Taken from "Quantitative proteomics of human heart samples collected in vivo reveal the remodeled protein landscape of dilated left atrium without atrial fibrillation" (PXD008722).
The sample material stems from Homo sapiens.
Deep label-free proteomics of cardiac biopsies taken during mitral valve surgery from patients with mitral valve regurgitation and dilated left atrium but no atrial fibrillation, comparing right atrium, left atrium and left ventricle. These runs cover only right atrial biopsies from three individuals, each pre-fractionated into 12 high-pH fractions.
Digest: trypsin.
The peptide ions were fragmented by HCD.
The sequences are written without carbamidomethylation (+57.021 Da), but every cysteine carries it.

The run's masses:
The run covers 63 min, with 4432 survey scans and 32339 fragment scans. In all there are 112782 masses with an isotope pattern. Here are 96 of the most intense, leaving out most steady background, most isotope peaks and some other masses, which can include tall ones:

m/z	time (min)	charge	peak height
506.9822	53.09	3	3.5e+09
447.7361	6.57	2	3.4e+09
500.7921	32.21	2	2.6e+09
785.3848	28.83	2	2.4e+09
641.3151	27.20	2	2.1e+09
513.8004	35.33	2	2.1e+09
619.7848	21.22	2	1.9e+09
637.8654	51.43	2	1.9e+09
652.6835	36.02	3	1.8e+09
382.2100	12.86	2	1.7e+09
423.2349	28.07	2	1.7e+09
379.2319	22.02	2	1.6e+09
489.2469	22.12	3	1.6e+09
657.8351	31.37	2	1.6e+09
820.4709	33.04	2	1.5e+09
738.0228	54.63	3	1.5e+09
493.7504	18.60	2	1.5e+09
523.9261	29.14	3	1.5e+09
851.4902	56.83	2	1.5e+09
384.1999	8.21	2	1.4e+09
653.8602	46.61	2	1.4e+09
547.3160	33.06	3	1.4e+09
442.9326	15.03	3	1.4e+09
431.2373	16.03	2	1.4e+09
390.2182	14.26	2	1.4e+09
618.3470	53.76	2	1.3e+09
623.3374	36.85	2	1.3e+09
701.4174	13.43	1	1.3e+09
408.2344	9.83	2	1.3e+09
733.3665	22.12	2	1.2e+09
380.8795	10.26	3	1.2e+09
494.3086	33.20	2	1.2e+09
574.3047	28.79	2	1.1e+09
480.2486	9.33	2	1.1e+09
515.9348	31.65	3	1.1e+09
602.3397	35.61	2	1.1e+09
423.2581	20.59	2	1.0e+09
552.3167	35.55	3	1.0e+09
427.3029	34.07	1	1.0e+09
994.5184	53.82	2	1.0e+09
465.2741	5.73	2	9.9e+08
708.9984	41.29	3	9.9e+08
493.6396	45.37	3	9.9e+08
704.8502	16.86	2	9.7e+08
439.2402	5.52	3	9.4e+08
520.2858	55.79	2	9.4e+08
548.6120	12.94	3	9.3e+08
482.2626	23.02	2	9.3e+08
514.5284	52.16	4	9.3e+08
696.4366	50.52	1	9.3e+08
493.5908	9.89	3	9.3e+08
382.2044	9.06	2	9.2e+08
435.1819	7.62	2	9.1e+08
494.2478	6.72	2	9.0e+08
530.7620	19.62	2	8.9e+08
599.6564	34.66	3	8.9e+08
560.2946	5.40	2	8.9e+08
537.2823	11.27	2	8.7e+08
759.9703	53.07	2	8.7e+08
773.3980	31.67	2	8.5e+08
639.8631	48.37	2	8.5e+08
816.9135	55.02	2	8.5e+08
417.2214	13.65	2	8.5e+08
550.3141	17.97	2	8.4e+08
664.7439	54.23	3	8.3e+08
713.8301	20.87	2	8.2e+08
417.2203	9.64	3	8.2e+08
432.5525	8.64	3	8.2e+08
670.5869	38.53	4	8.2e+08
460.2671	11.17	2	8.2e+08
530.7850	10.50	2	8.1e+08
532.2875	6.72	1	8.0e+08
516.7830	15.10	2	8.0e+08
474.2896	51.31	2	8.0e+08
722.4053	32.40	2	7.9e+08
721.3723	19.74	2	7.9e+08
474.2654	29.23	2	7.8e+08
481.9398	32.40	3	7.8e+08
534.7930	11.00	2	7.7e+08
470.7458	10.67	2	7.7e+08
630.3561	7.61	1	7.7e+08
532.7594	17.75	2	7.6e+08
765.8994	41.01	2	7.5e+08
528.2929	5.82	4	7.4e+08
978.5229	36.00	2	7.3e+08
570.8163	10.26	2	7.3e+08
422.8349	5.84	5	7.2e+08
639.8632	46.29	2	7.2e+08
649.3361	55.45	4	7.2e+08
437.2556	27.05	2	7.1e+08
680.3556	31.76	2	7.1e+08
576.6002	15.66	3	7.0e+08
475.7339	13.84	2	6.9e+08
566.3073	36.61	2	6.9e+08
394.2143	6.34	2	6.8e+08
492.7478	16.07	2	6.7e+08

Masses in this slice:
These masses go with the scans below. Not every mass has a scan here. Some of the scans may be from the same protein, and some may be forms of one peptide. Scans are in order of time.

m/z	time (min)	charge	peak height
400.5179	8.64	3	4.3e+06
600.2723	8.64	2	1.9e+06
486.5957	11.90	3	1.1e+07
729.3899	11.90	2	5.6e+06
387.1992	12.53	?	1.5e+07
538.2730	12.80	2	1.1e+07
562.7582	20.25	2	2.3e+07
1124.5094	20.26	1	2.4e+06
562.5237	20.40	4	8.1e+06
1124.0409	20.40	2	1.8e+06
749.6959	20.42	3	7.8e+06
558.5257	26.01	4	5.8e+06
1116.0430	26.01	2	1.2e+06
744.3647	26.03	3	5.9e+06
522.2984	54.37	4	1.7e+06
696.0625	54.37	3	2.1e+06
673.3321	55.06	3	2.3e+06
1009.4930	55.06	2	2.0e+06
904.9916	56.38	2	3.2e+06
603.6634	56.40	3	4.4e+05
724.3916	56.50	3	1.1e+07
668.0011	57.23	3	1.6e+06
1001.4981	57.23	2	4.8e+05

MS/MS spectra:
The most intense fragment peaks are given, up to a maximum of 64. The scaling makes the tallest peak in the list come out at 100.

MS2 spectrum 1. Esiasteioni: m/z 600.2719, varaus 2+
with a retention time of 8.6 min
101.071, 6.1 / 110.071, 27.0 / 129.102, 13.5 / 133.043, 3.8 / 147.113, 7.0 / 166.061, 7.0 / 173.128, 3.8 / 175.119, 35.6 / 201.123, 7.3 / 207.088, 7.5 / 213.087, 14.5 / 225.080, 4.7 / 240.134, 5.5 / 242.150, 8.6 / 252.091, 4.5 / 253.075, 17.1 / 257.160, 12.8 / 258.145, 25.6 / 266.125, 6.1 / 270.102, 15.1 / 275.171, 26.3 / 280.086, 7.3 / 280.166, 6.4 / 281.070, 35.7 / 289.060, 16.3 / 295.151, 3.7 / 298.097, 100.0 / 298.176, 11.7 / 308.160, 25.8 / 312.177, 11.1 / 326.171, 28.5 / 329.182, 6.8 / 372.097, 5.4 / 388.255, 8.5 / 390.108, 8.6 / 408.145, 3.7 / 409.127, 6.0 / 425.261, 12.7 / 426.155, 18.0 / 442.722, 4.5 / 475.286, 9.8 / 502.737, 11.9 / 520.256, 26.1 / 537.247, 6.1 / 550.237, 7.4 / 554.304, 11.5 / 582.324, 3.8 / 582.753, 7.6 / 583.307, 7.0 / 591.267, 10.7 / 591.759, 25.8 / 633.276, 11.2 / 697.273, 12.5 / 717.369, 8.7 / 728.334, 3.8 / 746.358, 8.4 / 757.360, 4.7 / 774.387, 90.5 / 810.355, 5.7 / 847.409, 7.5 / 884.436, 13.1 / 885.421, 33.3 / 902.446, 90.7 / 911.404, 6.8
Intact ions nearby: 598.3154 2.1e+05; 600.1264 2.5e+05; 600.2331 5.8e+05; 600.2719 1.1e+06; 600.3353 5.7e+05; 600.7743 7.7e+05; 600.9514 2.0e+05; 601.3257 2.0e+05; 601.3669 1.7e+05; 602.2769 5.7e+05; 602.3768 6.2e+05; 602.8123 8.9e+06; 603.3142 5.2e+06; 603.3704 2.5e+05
Fragment ions: y1 +R 175.12; y2 +H 312.18; y3 +L 425.26; y4 +E 554.30; y5 +Y 717.37; y6 +G 774.39; y7 +Q 902.45; y8++ +H 520.26; b2 +CH 298.10; b3 +Q 426.16; y2-NH3 295.15; y6-NH3 757.36; y7-H2O 884.44; y7-NH3 885.42; y7-H2O++ 442.72; b2-H2O 280.09; b3-H2O 408.15; b3-NH3 409.13; a1 133.04; a2 270.10; prec-H2O++ 591.27; prec-NH3++ 591.76; HQ internal 266.13; Q immonium 101.07; H immonium 110.07
Match: CHQGYELHR - very strong
From: EGF-containing fibulin-like extracellular matrix protein 2 (EFEMP2, O95967)

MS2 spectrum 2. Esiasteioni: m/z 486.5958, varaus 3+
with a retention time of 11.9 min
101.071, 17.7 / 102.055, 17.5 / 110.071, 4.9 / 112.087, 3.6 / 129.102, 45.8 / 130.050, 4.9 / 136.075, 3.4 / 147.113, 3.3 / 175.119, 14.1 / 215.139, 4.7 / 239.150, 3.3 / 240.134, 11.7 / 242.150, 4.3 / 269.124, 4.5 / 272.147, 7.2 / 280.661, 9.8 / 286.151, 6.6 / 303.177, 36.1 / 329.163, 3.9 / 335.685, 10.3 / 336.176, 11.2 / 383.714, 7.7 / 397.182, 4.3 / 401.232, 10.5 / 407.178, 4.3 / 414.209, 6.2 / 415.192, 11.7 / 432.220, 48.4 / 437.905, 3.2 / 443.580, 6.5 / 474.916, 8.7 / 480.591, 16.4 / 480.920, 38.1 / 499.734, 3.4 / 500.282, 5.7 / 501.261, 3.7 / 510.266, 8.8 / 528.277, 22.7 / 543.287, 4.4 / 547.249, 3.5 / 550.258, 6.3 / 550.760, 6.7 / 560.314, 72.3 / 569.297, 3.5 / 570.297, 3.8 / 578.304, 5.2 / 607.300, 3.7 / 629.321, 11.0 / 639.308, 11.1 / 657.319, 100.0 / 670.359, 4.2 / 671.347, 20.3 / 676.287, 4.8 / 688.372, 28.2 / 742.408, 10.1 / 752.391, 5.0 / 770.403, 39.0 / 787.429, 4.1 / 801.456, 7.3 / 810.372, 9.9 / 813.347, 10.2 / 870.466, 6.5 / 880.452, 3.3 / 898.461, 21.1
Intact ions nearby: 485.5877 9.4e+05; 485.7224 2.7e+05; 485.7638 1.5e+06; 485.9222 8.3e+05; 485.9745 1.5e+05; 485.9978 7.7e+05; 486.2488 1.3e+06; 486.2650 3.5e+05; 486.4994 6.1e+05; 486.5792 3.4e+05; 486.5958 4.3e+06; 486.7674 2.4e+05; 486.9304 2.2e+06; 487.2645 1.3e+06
Fragment ions: y1 +R 175.12; y2 +Q 303.18; y3 +E 432.22; y4 +K 560.31; y4++ 280.66; y5 +Q 688.37; y6 +L 801.46; y6++ 401.23; y10+++ 443.58; b2 +ER 286.15; b3 +E 415.19; b4 +L 528.28; b5 +E 657.32; b5++ 329.16; b6 +L 770.40; b7 +Q 898.46; b9++ +KE 578.30; y3-H2O 414.21; y4-NH3 543.29; y4-NH3++ 272.15; y5-H2O 670.36; y5-NH3 671.35; y5-H2O++ 335.69; y5-NH3++ 336.18; b2-NH3 269.12; b3-H2O 397.18; b4-H2O 510.27; b5-H2O 639.31; b6-H2O 752.39; b7-H2O 880.45; b9-H2O++ 569.30; a1 102.06; a4 500.28; a5 629.32; a6 742.41; a7 870.47; prec-H2O+++ 480.59; prec-NH3+++ 480.92; LQ internal 242.15; Q immonium 101.07; R-NH3 immonium 112.09
Match: ERELELQKEQR - very strong
From: Spectrin alpha chain, non-erythrocytic 1 (SPTAN1, Q13813)

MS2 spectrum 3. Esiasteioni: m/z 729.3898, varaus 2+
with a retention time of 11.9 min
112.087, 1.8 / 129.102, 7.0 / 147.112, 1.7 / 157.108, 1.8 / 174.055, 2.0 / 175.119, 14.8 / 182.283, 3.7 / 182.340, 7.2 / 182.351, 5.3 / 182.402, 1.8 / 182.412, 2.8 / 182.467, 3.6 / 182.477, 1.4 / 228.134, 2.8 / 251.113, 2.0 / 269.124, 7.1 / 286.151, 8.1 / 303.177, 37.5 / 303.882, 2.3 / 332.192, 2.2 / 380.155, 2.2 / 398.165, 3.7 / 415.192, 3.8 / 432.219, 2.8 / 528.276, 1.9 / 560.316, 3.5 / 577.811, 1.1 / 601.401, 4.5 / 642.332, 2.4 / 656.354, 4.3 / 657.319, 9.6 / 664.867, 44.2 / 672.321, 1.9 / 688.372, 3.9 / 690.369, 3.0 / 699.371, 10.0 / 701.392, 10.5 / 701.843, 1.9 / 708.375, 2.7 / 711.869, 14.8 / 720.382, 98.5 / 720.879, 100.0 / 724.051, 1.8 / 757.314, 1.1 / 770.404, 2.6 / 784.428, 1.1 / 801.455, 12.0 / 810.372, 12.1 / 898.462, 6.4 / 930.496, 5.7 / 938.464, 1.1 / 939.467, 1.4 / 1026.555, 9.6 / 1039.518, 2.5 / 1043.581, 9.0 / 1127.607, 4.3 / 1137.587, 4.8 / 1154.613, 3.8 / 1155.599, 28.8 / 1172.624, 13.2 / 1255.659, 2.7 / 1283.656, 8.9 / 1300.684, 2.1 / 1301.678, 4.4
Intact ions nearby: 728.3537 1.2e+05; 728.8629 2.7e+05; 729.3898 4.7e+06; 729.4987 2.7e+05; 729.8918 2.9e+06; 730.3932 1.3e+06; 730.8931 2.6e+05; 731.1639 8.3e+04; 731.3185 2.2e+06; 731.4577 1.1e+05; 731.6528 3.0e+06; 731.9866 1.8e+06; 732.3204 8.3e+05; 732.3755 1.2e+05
The same neutral mass as scan 2, at another charge and at about the same time. The peaks in common include scan 2's b6, b7, y1, y2, y3, y4, y5 and y6.
Fragment ions: y1 +R 175.12; y2 +Q 303.18; y3 +E 432.22; y4 +K 560.32; y5 +Q 688.37; y6 +L 801.46; y7 +E 930.50; y8 +L 1043.58; y9 +E 1172.62; y10++ +R 664.87; b2 +ER 286.15; b3 +E 415.19; b4 +L 528.28; b5 +E 657.32; b6 +L 770.40; b7 +Q 898.46; b8 +K 1026.56; b9 +E 1155.60; b10 +Q 1283.66; b10++ 642.33; y1-H2O 157.11; y6-NH3 784.43; y9-H2O 1154.61; y9-H2O++ 577.81; y10-NH3++ 656.35; b2-NH3 269.12; b3-NH3 398.17; b9-H2O 1137.59; a9 1127.61; a10 1255.66; prec-H2O++ 720.38; prec-NH3++ 720.88; R-NH3 immonium 112.09
Match: ERELELQKEQR - very strong
From: Spectrin alpha chain, non-erythrocytic 1 (SPTAN1, Q13813)

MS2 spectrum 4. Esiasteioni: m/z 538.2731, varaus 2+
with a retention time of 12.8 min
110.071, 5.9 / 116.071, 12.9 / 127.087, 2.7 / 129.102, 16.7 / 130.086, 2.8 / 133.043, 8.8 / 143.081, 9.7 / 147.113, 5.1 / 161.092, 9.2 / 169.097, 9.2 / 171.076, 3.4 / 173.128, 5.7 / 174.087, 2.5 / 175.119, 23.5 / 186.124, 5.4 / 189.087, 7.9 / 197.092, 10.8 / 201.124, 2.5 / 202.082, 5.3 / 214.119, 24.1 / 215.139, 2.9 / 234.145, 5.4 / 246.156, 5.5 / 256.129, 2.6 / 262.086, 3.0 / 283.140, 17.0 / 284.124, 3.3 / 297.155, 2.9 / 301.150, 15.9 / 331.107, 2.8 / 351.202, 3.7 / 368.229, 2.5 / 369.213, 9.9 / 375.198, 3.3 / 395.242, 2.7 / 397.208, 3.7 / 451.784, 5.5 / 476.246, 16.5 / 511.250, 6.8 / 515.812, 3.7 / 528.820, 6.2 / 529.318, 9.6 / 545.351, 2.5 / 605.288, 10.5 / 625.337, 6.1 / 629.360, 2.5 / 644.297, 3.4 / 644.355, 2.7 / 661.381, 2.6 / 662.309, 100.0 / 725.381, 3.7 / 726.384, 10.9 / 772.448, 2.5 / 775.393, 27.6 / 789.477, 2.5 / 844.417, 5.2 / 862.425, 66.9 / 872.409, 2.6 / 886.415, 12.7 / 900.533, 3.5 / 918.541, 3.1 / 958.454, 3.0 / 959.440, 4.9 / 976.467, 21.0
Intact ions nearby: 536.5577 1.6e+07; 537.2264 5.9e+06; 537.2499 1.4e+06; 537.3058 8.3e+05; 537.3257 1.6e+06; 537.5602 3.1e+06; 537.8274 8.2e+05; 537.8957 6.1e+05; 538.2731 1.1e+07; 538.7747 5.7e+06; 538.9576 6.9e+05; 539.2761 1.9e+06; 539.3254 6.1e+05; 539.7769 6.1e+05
Fragment ions: y1 +R 175.12; y3 +AE 375.20; y4 +T 476.25; y5 +E 605.29; y6 +G 662.31; y7 +L 775.39; y8 +S 862.43; y9 +N 976.47; b2 +VN 214.12; b3 +S 301.15; y6-H2O 644.30; y8-H2O 844.42; y9-H2O 958.45; y9-NH3 959.44; b2-NH3 197.09; b3-H2O 283.14; b3-NH3 284.12; b4-NH3 397.21; a2 186.12; SL-CO internal 173.13; NS-CO internal 174.09; SL internal 201.12; NS internal 202.08
Match: VNSLGETAER - very strong
From: Spectrin alpha chain, non-erythrocytic 1 (SPTAN1, Q13813)

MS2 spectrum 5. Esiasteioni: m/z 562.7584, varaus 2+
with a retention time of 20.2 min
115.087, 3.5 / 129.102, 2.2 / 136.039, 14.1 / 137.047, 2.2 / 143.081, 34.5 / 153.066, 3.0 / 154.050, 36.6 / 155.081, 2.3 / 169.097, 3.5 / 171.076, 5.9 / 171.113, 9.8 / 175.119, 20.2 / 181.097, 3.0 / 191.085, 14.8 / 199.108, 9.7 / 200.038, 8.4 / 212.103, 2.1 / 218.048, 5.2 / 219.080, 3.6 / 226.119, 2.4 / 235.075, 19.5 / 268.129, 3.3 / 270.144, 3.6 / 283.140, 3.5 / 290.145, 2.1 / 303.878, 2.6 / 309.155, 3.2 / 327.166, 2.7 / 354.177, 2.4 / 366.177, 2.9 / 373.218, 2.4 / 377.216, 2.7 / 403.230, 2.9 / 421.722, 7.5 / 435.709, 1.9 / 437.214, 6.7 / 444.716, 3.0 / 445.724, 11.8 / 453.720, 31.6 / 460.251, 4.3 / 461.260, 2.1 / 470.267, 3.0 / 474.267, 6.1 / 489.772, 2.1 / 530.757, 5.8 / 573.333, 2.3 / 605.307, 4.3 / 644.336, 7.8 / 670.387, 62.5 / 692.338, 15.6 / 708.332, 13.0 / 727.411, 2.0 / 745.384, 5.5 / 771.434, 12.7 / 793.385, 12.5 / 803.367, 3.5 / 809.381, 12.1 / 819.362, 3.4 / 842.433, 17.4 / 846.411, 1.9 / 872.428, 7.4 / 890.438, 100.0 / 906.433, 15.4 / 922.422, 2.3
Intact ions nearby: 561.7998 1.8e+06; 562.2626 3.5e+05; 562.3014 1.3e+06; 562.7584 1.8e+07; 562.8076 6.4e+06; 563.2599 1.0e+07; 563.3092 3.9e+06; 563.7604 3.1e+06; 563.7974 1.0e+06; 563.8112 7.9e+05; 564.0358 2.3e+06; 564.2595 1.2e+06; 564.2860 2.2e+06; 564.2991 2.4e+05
Fragment ions: y1 +R 175.12; y2 +D 290.15; y3 +L 403.23; y4 +A 474.27; y5 +M 605.31; y6 +S 692.34; y7 +T 793.39; y8 +P 890.44; y8++ 445.72; b2 +SM[+15.9949] 235.08; y8-H2O 872.43; y8-NH3++ 437.21; b2-CH4SO 171.08; b3-CH4SO 268.13; prec-CH4SO++ 530.76
Match: SM[+15.9949]PTSMALDR - very strong
From: Phosphoglucomutase-like protein 5 (PGM5, Q15124)

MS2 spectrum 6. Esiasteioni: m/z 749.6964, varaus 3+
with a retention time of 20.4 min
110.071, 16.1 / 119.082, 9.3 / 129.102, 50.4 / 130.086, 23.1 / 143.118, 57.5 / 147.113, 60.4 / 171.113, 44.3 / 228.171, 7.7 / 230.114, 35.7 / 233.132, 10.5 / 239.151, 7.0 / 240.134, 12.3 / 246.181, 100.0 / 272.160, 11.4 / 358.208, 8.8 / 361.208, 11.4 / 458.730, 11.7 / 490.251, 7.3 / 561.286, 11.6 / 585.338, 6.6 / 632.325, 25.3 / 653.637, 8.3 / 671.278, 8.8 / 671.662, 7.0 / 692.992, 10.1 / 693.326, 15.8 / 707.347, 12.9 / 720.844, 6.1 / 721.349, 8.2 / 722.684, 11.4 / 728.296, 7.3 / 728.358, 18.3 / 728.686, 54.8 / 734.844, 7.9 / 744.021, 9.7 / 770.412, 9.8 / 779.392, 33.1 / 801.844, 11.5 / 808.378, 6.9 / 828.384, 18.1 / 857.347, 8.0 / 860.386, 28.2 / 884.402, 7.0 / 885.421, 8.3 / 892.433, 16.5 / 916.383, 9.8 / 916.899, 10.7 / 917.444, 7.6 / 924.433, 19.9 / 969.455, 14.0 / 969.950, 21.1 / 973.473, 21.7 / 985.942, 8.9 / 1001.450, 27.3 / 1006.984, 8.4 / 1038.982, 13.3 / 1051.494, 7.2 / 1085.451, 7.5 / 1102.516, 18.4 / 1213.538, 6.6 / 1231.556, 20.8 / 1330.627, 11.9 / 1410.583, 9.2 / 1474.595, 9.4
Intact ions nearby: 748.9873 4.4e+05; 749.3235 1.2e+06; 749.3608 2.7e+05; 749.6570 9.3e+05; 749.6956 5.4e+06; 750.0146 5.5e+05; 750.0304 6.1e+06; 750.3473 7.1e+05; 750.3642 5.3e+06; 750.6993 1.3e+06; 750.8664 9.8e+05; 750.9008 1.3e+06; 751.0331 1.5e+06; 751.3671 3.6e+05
Fragment ions: y1 +K 147.11; y2 +V 246.18; y3 +D 361.21; y4 +E 490.25; y5 +A 561.29; y6 +A 632.33; y7 +F 779.39; y8++ +H 458.73; y9 +G 973.47; y10 +E 1102.52; y11 +E 1231.56; y12 +V 1330.63; y16++ 860.39; y17++ +K 924.43; y19++ +TQ 1038.98; y19+++ 692.99; b2 +AV 171.11; b3 +T 272.16; b6 +QKG 585.34; b8 +NA 770.41; b9 +M[+15.9949] 917.44; b14++ 734.84; b15++ +F 808.38; b19++ 1001.45; y1-H2O 129.10; y1-NH3 130.09; y2-H2O 228.17; y11-H2O 1213.54; y16-CH4SO++ 828.38; y17-CH4SO++ 892.43; y19-CH4SO++ 1006.98; a2 143.12; prec-CH4SO+++ 728.36; prec-NH3+++ 744.02; TQ internal 230.11; TQK internal 358.21; H immonium 110.07; y19+++ iso1 693.33
Match: AVTQKGNAM[+15.9949]VEEGHFAAEDVK - very strong
From: Spectrin alpha chain, non-erythrocytic 1 (SPTAN1, Q13813)

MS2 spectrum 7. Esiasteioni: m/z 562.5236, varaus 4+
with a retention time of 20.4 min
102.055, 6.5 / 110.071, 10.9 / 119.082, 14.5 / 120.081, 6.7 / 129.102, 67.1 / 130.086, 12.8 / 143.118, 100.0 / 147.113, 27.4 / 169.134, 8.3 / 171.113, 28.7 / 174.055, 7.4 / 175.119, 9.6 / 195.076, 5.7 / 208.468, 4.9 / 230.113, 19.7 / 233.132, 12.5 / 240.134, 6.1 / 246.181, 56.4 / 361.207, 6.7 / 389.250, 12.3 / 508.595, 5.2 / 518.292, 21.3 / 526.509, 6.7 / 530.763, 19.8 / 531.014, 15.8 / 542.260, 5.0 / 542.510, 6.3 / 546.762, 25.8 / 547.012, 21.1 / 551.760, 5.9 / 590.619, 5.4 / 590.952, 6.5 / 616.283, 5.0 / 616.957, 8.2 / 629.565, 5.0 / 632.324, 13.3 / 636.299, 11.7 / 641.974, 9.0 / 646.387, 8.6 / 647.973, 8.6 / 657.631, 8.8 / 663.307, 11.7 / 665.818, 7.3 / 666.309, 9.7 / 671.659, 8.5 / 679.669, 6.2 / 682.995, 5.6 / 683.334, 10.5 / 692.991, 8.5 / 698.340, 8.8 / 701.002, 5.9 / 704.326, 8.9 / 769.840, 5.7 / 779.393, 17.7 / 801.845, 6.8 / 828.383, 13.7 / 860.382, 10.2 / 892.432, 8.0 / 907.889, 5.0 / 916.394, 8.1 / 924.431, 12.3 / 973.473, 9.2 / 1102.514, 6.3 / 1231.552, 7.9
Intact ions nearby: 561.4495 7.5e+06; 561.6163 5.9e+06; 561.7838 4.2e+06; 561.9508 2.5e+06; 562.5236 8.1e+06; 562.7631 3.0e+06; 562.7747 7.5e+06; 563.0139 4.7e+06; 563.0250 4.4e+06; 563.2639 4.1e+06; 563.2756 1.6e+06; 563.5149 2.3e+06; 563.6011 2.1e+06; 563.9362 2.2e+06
Same neutral mass as scan 6, in a different charge state and at about the same time. The peaks in common include that scan's y6, y7, y9, y10, y11, y16++, y17++ and y19+++.
Fragment ions: y1 +K 147.11; y2 +V 246.18; y3 +D 361.21; y6 +AAE 632.32; y7 +F 779.39; y9 +GH 973.47; y10 +E 1102.51; y10++ 551.76; y11 +E 1231.55; y11++ 616.28; y12++ +V 665.82; y16++ 860.38; y17++ +K 924.43; y19+++ +TQ 692.99; b2 +AV 171.11; b13++ 666.31; y1-H2O 129.10; y1-NH3 130.09; y16-CH4SO++ 828.38; y17-CH4SO++ 892.43; a2 143.12; TQ internal 230.11; E immonium 102.06; H immonium 110.07; F immonium 120.08
Match: AVTQKGNAM[+15.9949]VEEGHFAAEDVK - very strong
From: Spectrin alpha chain, non-erythrocytic 1 (SPTAN1, Q13813)

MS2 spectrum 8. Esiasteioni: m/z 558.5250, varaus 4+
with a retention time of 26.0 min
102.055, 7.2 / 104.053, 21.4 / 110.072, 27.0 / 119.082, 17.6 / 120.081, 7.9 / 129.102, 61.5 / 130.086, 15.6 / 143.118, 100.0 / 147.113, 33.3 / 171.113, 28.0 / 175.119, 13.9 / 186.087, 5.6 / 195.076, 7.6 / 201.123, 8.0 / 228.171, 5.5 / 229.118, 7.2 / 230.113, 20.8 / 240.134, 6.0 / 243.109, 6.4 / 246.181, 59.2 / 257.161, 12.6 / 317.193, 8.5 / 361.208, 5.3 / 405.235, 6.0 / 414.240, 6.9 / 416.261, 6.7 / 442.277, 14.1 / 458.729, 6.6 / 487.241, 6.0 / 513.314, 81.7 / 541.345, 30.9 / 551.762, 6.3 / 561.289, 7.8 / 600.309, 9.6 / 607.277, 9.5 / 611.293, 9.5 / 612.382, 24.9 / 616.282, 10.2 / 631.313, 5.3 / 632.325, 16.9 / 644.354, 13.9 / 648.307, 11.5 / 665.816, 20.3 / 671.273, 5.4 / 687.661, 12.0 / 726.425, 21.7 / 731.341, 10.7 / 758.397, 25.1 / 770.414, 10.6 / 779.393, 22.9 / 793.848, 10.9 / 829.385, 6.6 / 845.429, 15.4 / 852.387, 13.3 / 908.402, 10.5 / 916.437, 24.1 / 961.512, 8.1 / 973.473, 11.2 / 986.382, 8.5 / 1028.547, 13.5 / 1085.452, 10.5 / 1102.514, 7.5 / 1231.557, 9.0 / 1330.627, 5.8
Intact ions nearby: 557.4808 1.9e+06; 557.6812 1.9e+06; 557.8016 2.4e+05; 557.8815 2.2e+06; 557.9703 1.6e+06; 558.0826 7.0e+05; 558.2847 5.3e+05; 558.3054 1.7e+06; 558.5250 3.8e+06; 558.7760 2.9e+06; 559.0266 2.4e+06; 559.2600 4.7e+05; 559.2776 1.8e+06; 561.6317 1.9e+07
Against scan 7, the neutral mass is about 15.99 Da lighter. Shared peaks include that scan's y6, y7, y9, y10, y10++, y11, y11++ and y12++. Moved by the same mass, divided by the ion's charge: that scan's y16++ to 852.39, y19+++ to 687.66.
Fragment ions: y1 +K 147.11; y2 +V 246.18; y3 +D 361.21; y5 +AE 561.29; y6 +A 632.33; y7 +F 779.39; y8++ +H 458.73; y9 +G 973.47; y9++ 487.24; y10 +E 1102.51; y10++ 551.76; y11 +E 1231.56; y11++ 616.28; y12 +V 1330.63; y12++ 665.82; y13++ +M 731.34; y16++ +GNA 852.39; y17+++ +K 611.29; y19+++ +TQ 687.66; b2 +AV 171.11; b8 770.41; y1-H2O 129.10; y1-NH3 130.09; y2-H2O 228.17; y11-H2O++ 607.28; a2 143.12; NA internal 186.09; VT internal 201.12; VE internal 229.12; TQ internal 230.11; GNA internal 243.11; QK internal 257.16; E immonium 102.06; M immonium 104.05; H immonium 110.07; F immonium 120.08
Match: AVTQKGNAMVEEGHFAAEDVK - very strong
From: Spectrin alpha chain, non-erythrocytic 1 (SPTAN1, Q13813)

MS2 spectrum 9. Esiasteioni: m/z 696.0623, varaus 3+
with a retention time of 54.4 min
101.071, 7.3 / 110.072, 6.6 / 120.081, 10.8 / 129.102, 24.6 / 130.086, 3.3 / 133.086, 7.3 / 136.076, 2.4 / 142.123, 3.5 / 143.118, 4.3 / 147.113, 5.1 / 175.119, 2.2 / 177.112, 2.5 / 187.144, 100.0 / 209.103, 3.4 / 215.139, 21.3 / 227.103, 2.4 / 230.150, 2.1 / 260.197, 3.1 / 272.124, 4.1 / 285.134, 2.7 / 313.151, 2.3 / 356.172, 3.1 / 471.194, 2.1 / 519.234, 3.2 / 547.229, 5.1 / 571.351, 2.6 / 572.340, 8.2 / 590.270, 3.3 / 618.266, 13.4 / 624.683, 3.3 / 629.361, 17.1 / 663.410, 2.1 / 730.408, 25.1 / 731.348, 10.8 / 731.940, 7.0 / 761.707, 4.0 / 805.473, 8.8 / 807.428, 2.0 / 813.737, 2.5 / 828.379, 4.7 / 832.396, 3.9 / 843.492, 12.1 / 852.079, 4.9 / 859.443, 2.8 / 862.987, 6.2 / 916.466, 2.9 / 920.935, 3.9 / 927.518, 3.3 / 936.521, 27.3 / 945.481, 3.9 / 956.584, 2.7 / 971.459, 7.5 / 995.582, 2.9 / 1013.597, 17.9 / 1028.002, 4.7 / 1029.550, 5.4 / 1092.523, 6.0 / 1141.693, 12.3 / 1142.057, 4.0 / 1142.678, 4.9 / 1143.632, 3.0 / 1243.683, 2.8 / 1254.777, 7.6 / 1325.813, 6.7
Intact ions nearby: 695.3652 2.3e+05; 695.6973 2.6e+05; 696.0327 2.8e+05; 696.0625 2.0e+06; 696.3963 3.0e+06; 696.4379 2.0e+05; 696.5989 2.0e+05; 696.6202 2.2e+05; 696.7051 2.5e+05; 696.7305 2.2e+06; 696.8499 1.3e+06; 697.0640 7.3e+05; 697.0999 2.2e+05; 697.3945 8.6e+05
Fragment ions: y1 +K 147.11; y2 +L 260.20; y5 +PSQ 572.34; y6 +G 629.36; y7 +T 730.41; y8 +L 843.49; y9 +L 956.58; y10 +G 1013.60; y11 +K 1141.69; y11++ 571.35; y12 +I 1254.78; y13 +A 1325.81; y13++ 663.41; y14++ +H 731.94; y15++ +F 805.47; y16++ +D 862.99; y17++ +F 936.52; y17+++ 624.68; b2 +TI 215.14; b7 832.40; b8 +I 945.48; b11 +KGL 1243.68; y1-H2O 129.10; y1-NH3 130.09; y10-H2O 995.58; y17-H2O++ 927.52; a2 187.14; HA internal 209.10; FH internal 285.13; PSQ internal 313.15; FHA internal 356.17; FDFH internal 547.23; Q immonium 101.07; H immonium 110.07; F immonium 120.08
Match: TIFDFHAIKGLLTGPSQLK - very strong
From: Phosphoglucomutase-like protein 5 (PGM5, Q15124)

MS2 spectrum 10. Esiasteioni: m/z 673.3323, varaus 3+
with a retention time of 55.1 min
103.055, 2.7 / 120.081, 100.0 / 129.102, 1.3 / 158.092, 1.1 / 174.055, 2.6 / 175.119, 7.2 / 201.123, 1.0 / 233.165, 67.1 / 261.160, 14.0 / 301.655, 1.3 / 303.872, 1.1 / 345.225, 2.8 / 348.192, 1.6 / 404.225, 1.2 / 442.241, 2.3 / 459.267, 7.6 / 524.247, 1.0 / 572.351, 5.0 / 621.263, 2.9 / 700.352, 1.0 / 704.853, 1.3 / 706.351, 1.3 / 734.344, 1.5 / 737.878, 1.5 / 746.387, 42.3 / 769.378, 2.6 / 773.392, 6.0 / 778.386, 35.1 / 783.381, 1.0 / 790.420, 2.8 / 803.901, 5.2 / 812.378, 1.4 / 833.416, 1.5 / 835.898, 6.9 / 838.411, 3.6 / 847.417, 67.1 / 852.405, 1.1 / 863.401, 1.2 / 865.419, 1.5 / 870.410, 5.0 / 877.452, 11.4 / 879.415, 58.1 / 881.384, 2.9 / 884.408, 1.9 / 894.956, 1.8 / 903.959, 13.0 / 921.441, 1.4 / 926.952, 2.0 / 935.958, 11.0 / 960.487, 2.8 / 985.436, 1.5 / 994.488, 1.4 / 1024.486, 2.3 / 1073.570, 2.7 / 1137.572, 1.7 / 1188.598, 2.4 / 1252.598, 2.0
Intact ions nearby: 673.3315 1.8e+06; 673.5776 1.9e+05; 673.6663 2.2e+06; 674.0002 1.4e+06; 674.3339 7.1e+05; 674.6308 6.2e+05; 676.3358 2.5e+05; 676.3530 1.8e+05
Fragment ions: y1 +R 175.12; y3 +GI 345.23; y4 +N 459.27; y5 +I 572.35; y6 +W[+31.9898] 790.42; y7 +S 877.45; y8 +M[+15.9949] 1024.49; y9 +L 1137.57; y10 +D 1252.60; y11++ +R 704.85; y12++ +F 778.39; y13++ +D 835.90; y14++ +S 879.42; y15++ +L 935.96; b2 +FL 261.16; b3 +S 348.19; y1-NH3 158.09; y4-NH3 442.24; y6-NH3 773.39; y8-CH4SO 960.49; y9-CH4SO 1073.57; y10-CH4SO 1188.60; y12-CH4SO++ 746.39; y12-H2O++ 769.38; y13-CH4SO++ 803.90; y14-CH4SO++ 847.42; y14-H2O++ 870.41; y15-CH4SO++ 903.96; y15-H2O++ 926.95; b7-H2O 863.40; a2 233.17; LS internal 201.12; F immonium 120.08
Match: FLSDFRDLM[+15.9949]SW[+31.9898]INGIR - strong
From: Spectrin alpha chain, non-erythrocytic 1 (SPTAN1, Q13813)

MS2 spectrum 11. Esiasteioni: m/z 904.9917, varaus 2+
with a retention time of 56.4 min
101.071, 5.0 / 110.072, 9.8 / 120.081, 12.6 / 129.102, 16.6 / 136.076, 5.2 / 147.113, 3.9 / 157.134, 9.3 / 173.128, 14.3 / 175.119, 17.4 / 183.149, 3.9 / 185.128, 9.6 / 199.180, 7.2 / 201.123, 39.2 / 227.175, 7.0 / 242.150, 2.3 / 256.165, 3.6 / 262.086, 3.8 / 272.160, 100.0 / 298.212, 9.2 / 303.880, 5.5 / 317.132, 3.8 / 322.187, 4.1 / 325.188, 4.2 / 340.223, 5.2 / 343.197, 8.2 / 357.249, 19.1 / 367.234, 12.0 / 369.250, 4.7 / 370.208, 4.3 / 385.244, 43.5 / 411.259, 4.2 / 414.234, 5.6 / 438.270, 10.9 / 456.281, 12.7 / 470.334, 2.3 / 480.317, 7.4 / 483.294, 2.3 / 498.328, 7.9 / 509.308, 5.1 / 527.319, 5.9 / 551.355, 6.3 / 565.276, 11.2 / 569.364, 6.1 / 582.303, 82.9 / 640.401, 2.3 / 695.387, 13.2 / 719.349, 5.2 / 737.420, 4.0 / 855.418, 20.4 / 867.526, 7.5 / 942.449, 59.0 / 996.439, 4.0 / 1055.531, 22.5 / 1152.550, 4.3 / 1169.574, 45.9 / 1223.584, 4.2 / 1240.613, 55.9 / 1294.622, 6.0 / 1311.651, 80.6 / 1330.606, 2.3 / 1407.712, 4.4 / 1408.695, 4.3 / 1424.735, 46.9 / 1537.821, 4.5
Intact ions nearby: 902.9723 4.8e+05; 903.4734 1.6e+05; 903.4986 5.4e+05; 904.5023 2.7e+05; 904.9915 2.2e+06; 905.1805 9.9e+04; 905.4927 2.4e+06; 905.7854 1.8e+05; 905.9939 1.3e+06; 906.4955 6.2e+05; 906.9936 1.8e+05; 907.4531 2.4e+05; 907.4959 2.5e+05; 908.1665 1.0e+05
Fragment ions: y1 +R 175.12; y2 +F 322.19; y4 +PY 582.30; y5 +I 695.39; y6 +C 855.42; y7 +S 942.45; y8 +L 1055.53; y9 +N 1169.57; y10 +A 1240.61; y11 +A 1311.65; y12 +I 1424.74; y13 +I 1537.82; b2 +SL 201.12; b3 +A 272.16; b4 +I 385.24; b5 +I 498.33; b6 +A 569.36; b7 +A 640.40; b9 +NL 867.53; y4-NH3 565.28; y9-NH3 1152.55; y10-NH3 1223.58; y11-NH3 1294.62; y12-NH3 1407.71; b4-H2O 367.23; b5-H2O 480.32; b6-H2O 551.36; b8-NH3 737.42; a2 173.13; a4 357.25; a5 470.33; LA-CO internal 157.13; LA internal 185.13; II-CO internal 199.18; II internal 227.18; IAA internal 256.17; LAI internal 298.21; AIIA internal 369.25; IAAN internal 370.21; F immonium 120.08; Y immonium 136.08
Match: SLAIIAANLSCIPYFR - very strong
From: Phosphoglucomutase-like protein 5 (PGM5, Q15124)

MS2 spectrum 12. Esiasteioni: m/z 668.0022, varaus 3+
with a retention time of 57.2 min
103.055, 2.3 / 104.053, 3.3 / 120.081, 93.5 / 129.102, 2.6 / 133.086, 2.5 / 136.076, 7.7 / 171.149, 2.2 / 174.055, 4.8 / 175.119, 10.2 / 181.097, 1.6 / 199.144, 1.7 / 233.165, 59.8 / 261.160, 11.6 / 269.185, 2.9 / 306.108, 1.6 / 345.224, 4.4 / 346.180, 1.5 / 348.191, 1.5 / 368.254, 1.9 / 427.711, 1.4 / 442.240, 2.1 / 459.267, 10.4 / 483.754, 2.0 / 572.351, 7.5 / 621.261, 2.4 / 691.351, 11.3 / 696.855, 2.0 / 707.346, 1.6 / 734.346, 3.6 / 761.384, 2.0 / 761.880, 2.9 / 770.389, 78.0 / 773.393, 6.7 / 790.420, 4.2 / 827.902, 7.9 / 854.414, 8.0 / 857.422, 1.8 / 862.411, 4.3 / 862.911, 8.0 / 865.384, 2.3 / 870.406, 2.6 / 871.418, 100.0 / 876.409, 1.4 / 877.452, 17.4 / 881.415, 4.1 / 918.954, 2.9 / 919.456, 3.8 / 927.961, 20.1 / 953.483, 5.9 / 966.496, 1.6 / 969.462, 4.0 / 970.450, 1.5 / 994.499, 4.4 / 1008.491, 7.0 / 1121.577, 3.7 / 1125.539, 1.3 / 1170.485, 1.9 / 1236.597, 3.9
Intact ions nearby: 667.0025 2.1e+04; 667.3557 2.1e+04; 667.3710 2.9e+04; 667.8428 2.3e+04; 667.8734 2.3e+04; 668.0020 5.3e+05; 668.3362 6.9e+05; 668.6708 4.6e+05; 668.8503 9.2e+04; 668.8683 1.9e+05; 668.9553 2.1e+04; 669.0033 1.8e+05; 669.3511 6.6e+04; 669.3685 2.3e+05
Relative to scan 10, this peptide measures about 15.99 Da lighter. Shared peaks include scan 10's b2, b3, y1, y3, y4, y5, y6 and y7. Moved by the same mass, divided by the ion's charge: that scan's y8 to 1008.49, y9 to 1121.58, y10 to 1236.60, y11++ to 696.86, y12++ to 770.39.
Fragment ions: y1 +R 175.12; y3 +GI 345.22; y4 +N 459.27; y5 +I 572.35; y6 +W[+31.9898] 790.42; y7 +S 877.45; y8 +M 1008.49; y9 +L 1121.58; y10 +D 1236.60; y11++ +R 696.86; y12++ +F 770.39; y13++ +D 827.90; y14++ +S 871.42; y15++ +L 927.96; b2 +FL 261.16; b3 +S 348.19; b7 881.42; b8 +L 994.50; b9 +M 1125.54; y4-NH3 442.24; y6-NH3 773.39; y12-H2O++ 761.38; y12-NH3++ 761.88; y14-H2O++ 862.41; y14-NH3++ 862.91; y15-H2O++ 918.95; a2 233.17; SW[+31.9898] internal 306.11; M immonium 104.05; F immonium 120.08; y15-H2O++ iso1 919.46
Match: FLSDFRDLMSW[+31.9898]INGIR - strong
From: Spectrin alpha chain, non-erythrocytic 1 (SPTAN1, Q13813)

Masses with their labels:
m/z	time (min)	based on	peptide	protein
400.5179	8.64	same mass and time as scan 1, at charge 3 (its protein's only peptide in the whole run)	CHQGYELHR	EFEMP2 (rests on one peptide)
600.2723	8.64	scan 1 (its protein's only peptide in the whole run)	CHQGYELHR	EFEMP2 (rests on one peptide)
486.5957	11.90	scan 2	ERELELQKEQR	SPTAN1
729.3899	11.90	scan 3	ERELELQKEQR	SPTAN1
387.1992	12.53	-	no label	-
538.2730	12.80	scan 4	VNSLGETAER	SPTAN1
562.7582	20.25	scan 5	SM[+15.9949]PTSMALDR	PGM5
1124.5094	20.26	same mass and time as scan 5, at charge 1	SM[+15.9949]PTSMALDR	PGM5
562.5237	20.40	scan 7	AVTQKGNAM[+15.9949]VEEGHFAAEDVK	SPTAN1
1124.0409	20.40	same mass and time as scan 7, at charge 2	AVTQKGNAM[+15.9949]VEEGHFAAEDVK	SPTAN1
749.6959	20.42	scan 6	AVTQKGNAM[+15.9949]VEEGHFAAEDVK	SPTAN1
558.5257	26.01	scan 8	AVTQKGNAMVEEGHFAAEDVK	SPTAN1
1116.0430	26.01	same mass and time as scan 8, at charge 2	AVTQKGNAMVEEGHFAAEDVK	SPTAN1
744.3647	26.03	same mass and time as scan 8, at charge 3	AVTQKGNAMVEEGHFAAEDVK	SPTAN1
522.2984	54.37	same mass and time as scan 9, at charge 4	TIFDFHAIKGLLTGPSQLK	PGM5
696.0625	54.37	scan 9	TIFDFHAIKGLLTGPSQLK	PGM5
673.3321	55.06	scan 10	FLSDFRDLM[+15.9949]SW[+31.9898]INGIR	SPTAN1
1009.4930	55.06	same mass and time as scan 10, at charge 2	FLSDFRDLM[+15.9949]SW[+31.9898]INGIR	SPTAN1
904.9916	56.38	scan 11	SLAIIAANLSCIPYFR	PGM5
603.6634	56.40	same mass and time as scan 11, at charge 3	SLAIIAANLSCIPYFR	PGM5
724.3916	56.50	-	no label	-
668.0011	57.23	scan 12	FLSDFRDLMSW[+31.9898]INGIR	SPTAN1
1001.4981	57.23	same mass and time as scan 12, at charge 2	FLSDFRDLMSW[+31.9898]INGIR	SPTAN1

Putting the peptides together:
- Scans 2, 3, 4, 6, 7, 8, 10 and 12: 4 peptides of Spectrin alpha chain, non-erythrocytic 1 (SPTAN1, Q13813). These scans cover residues 842-862, 1289-1298, 1344-1359 and 2188-2198 of its 2472 residues.
- Scans 5, 9 and 11: 3 peptides of Phosphoglucomutase-like protein 5 (PGM5, Q15124). These scans cover residues 206-224, 314-329 and 339-348 of its 567 residues.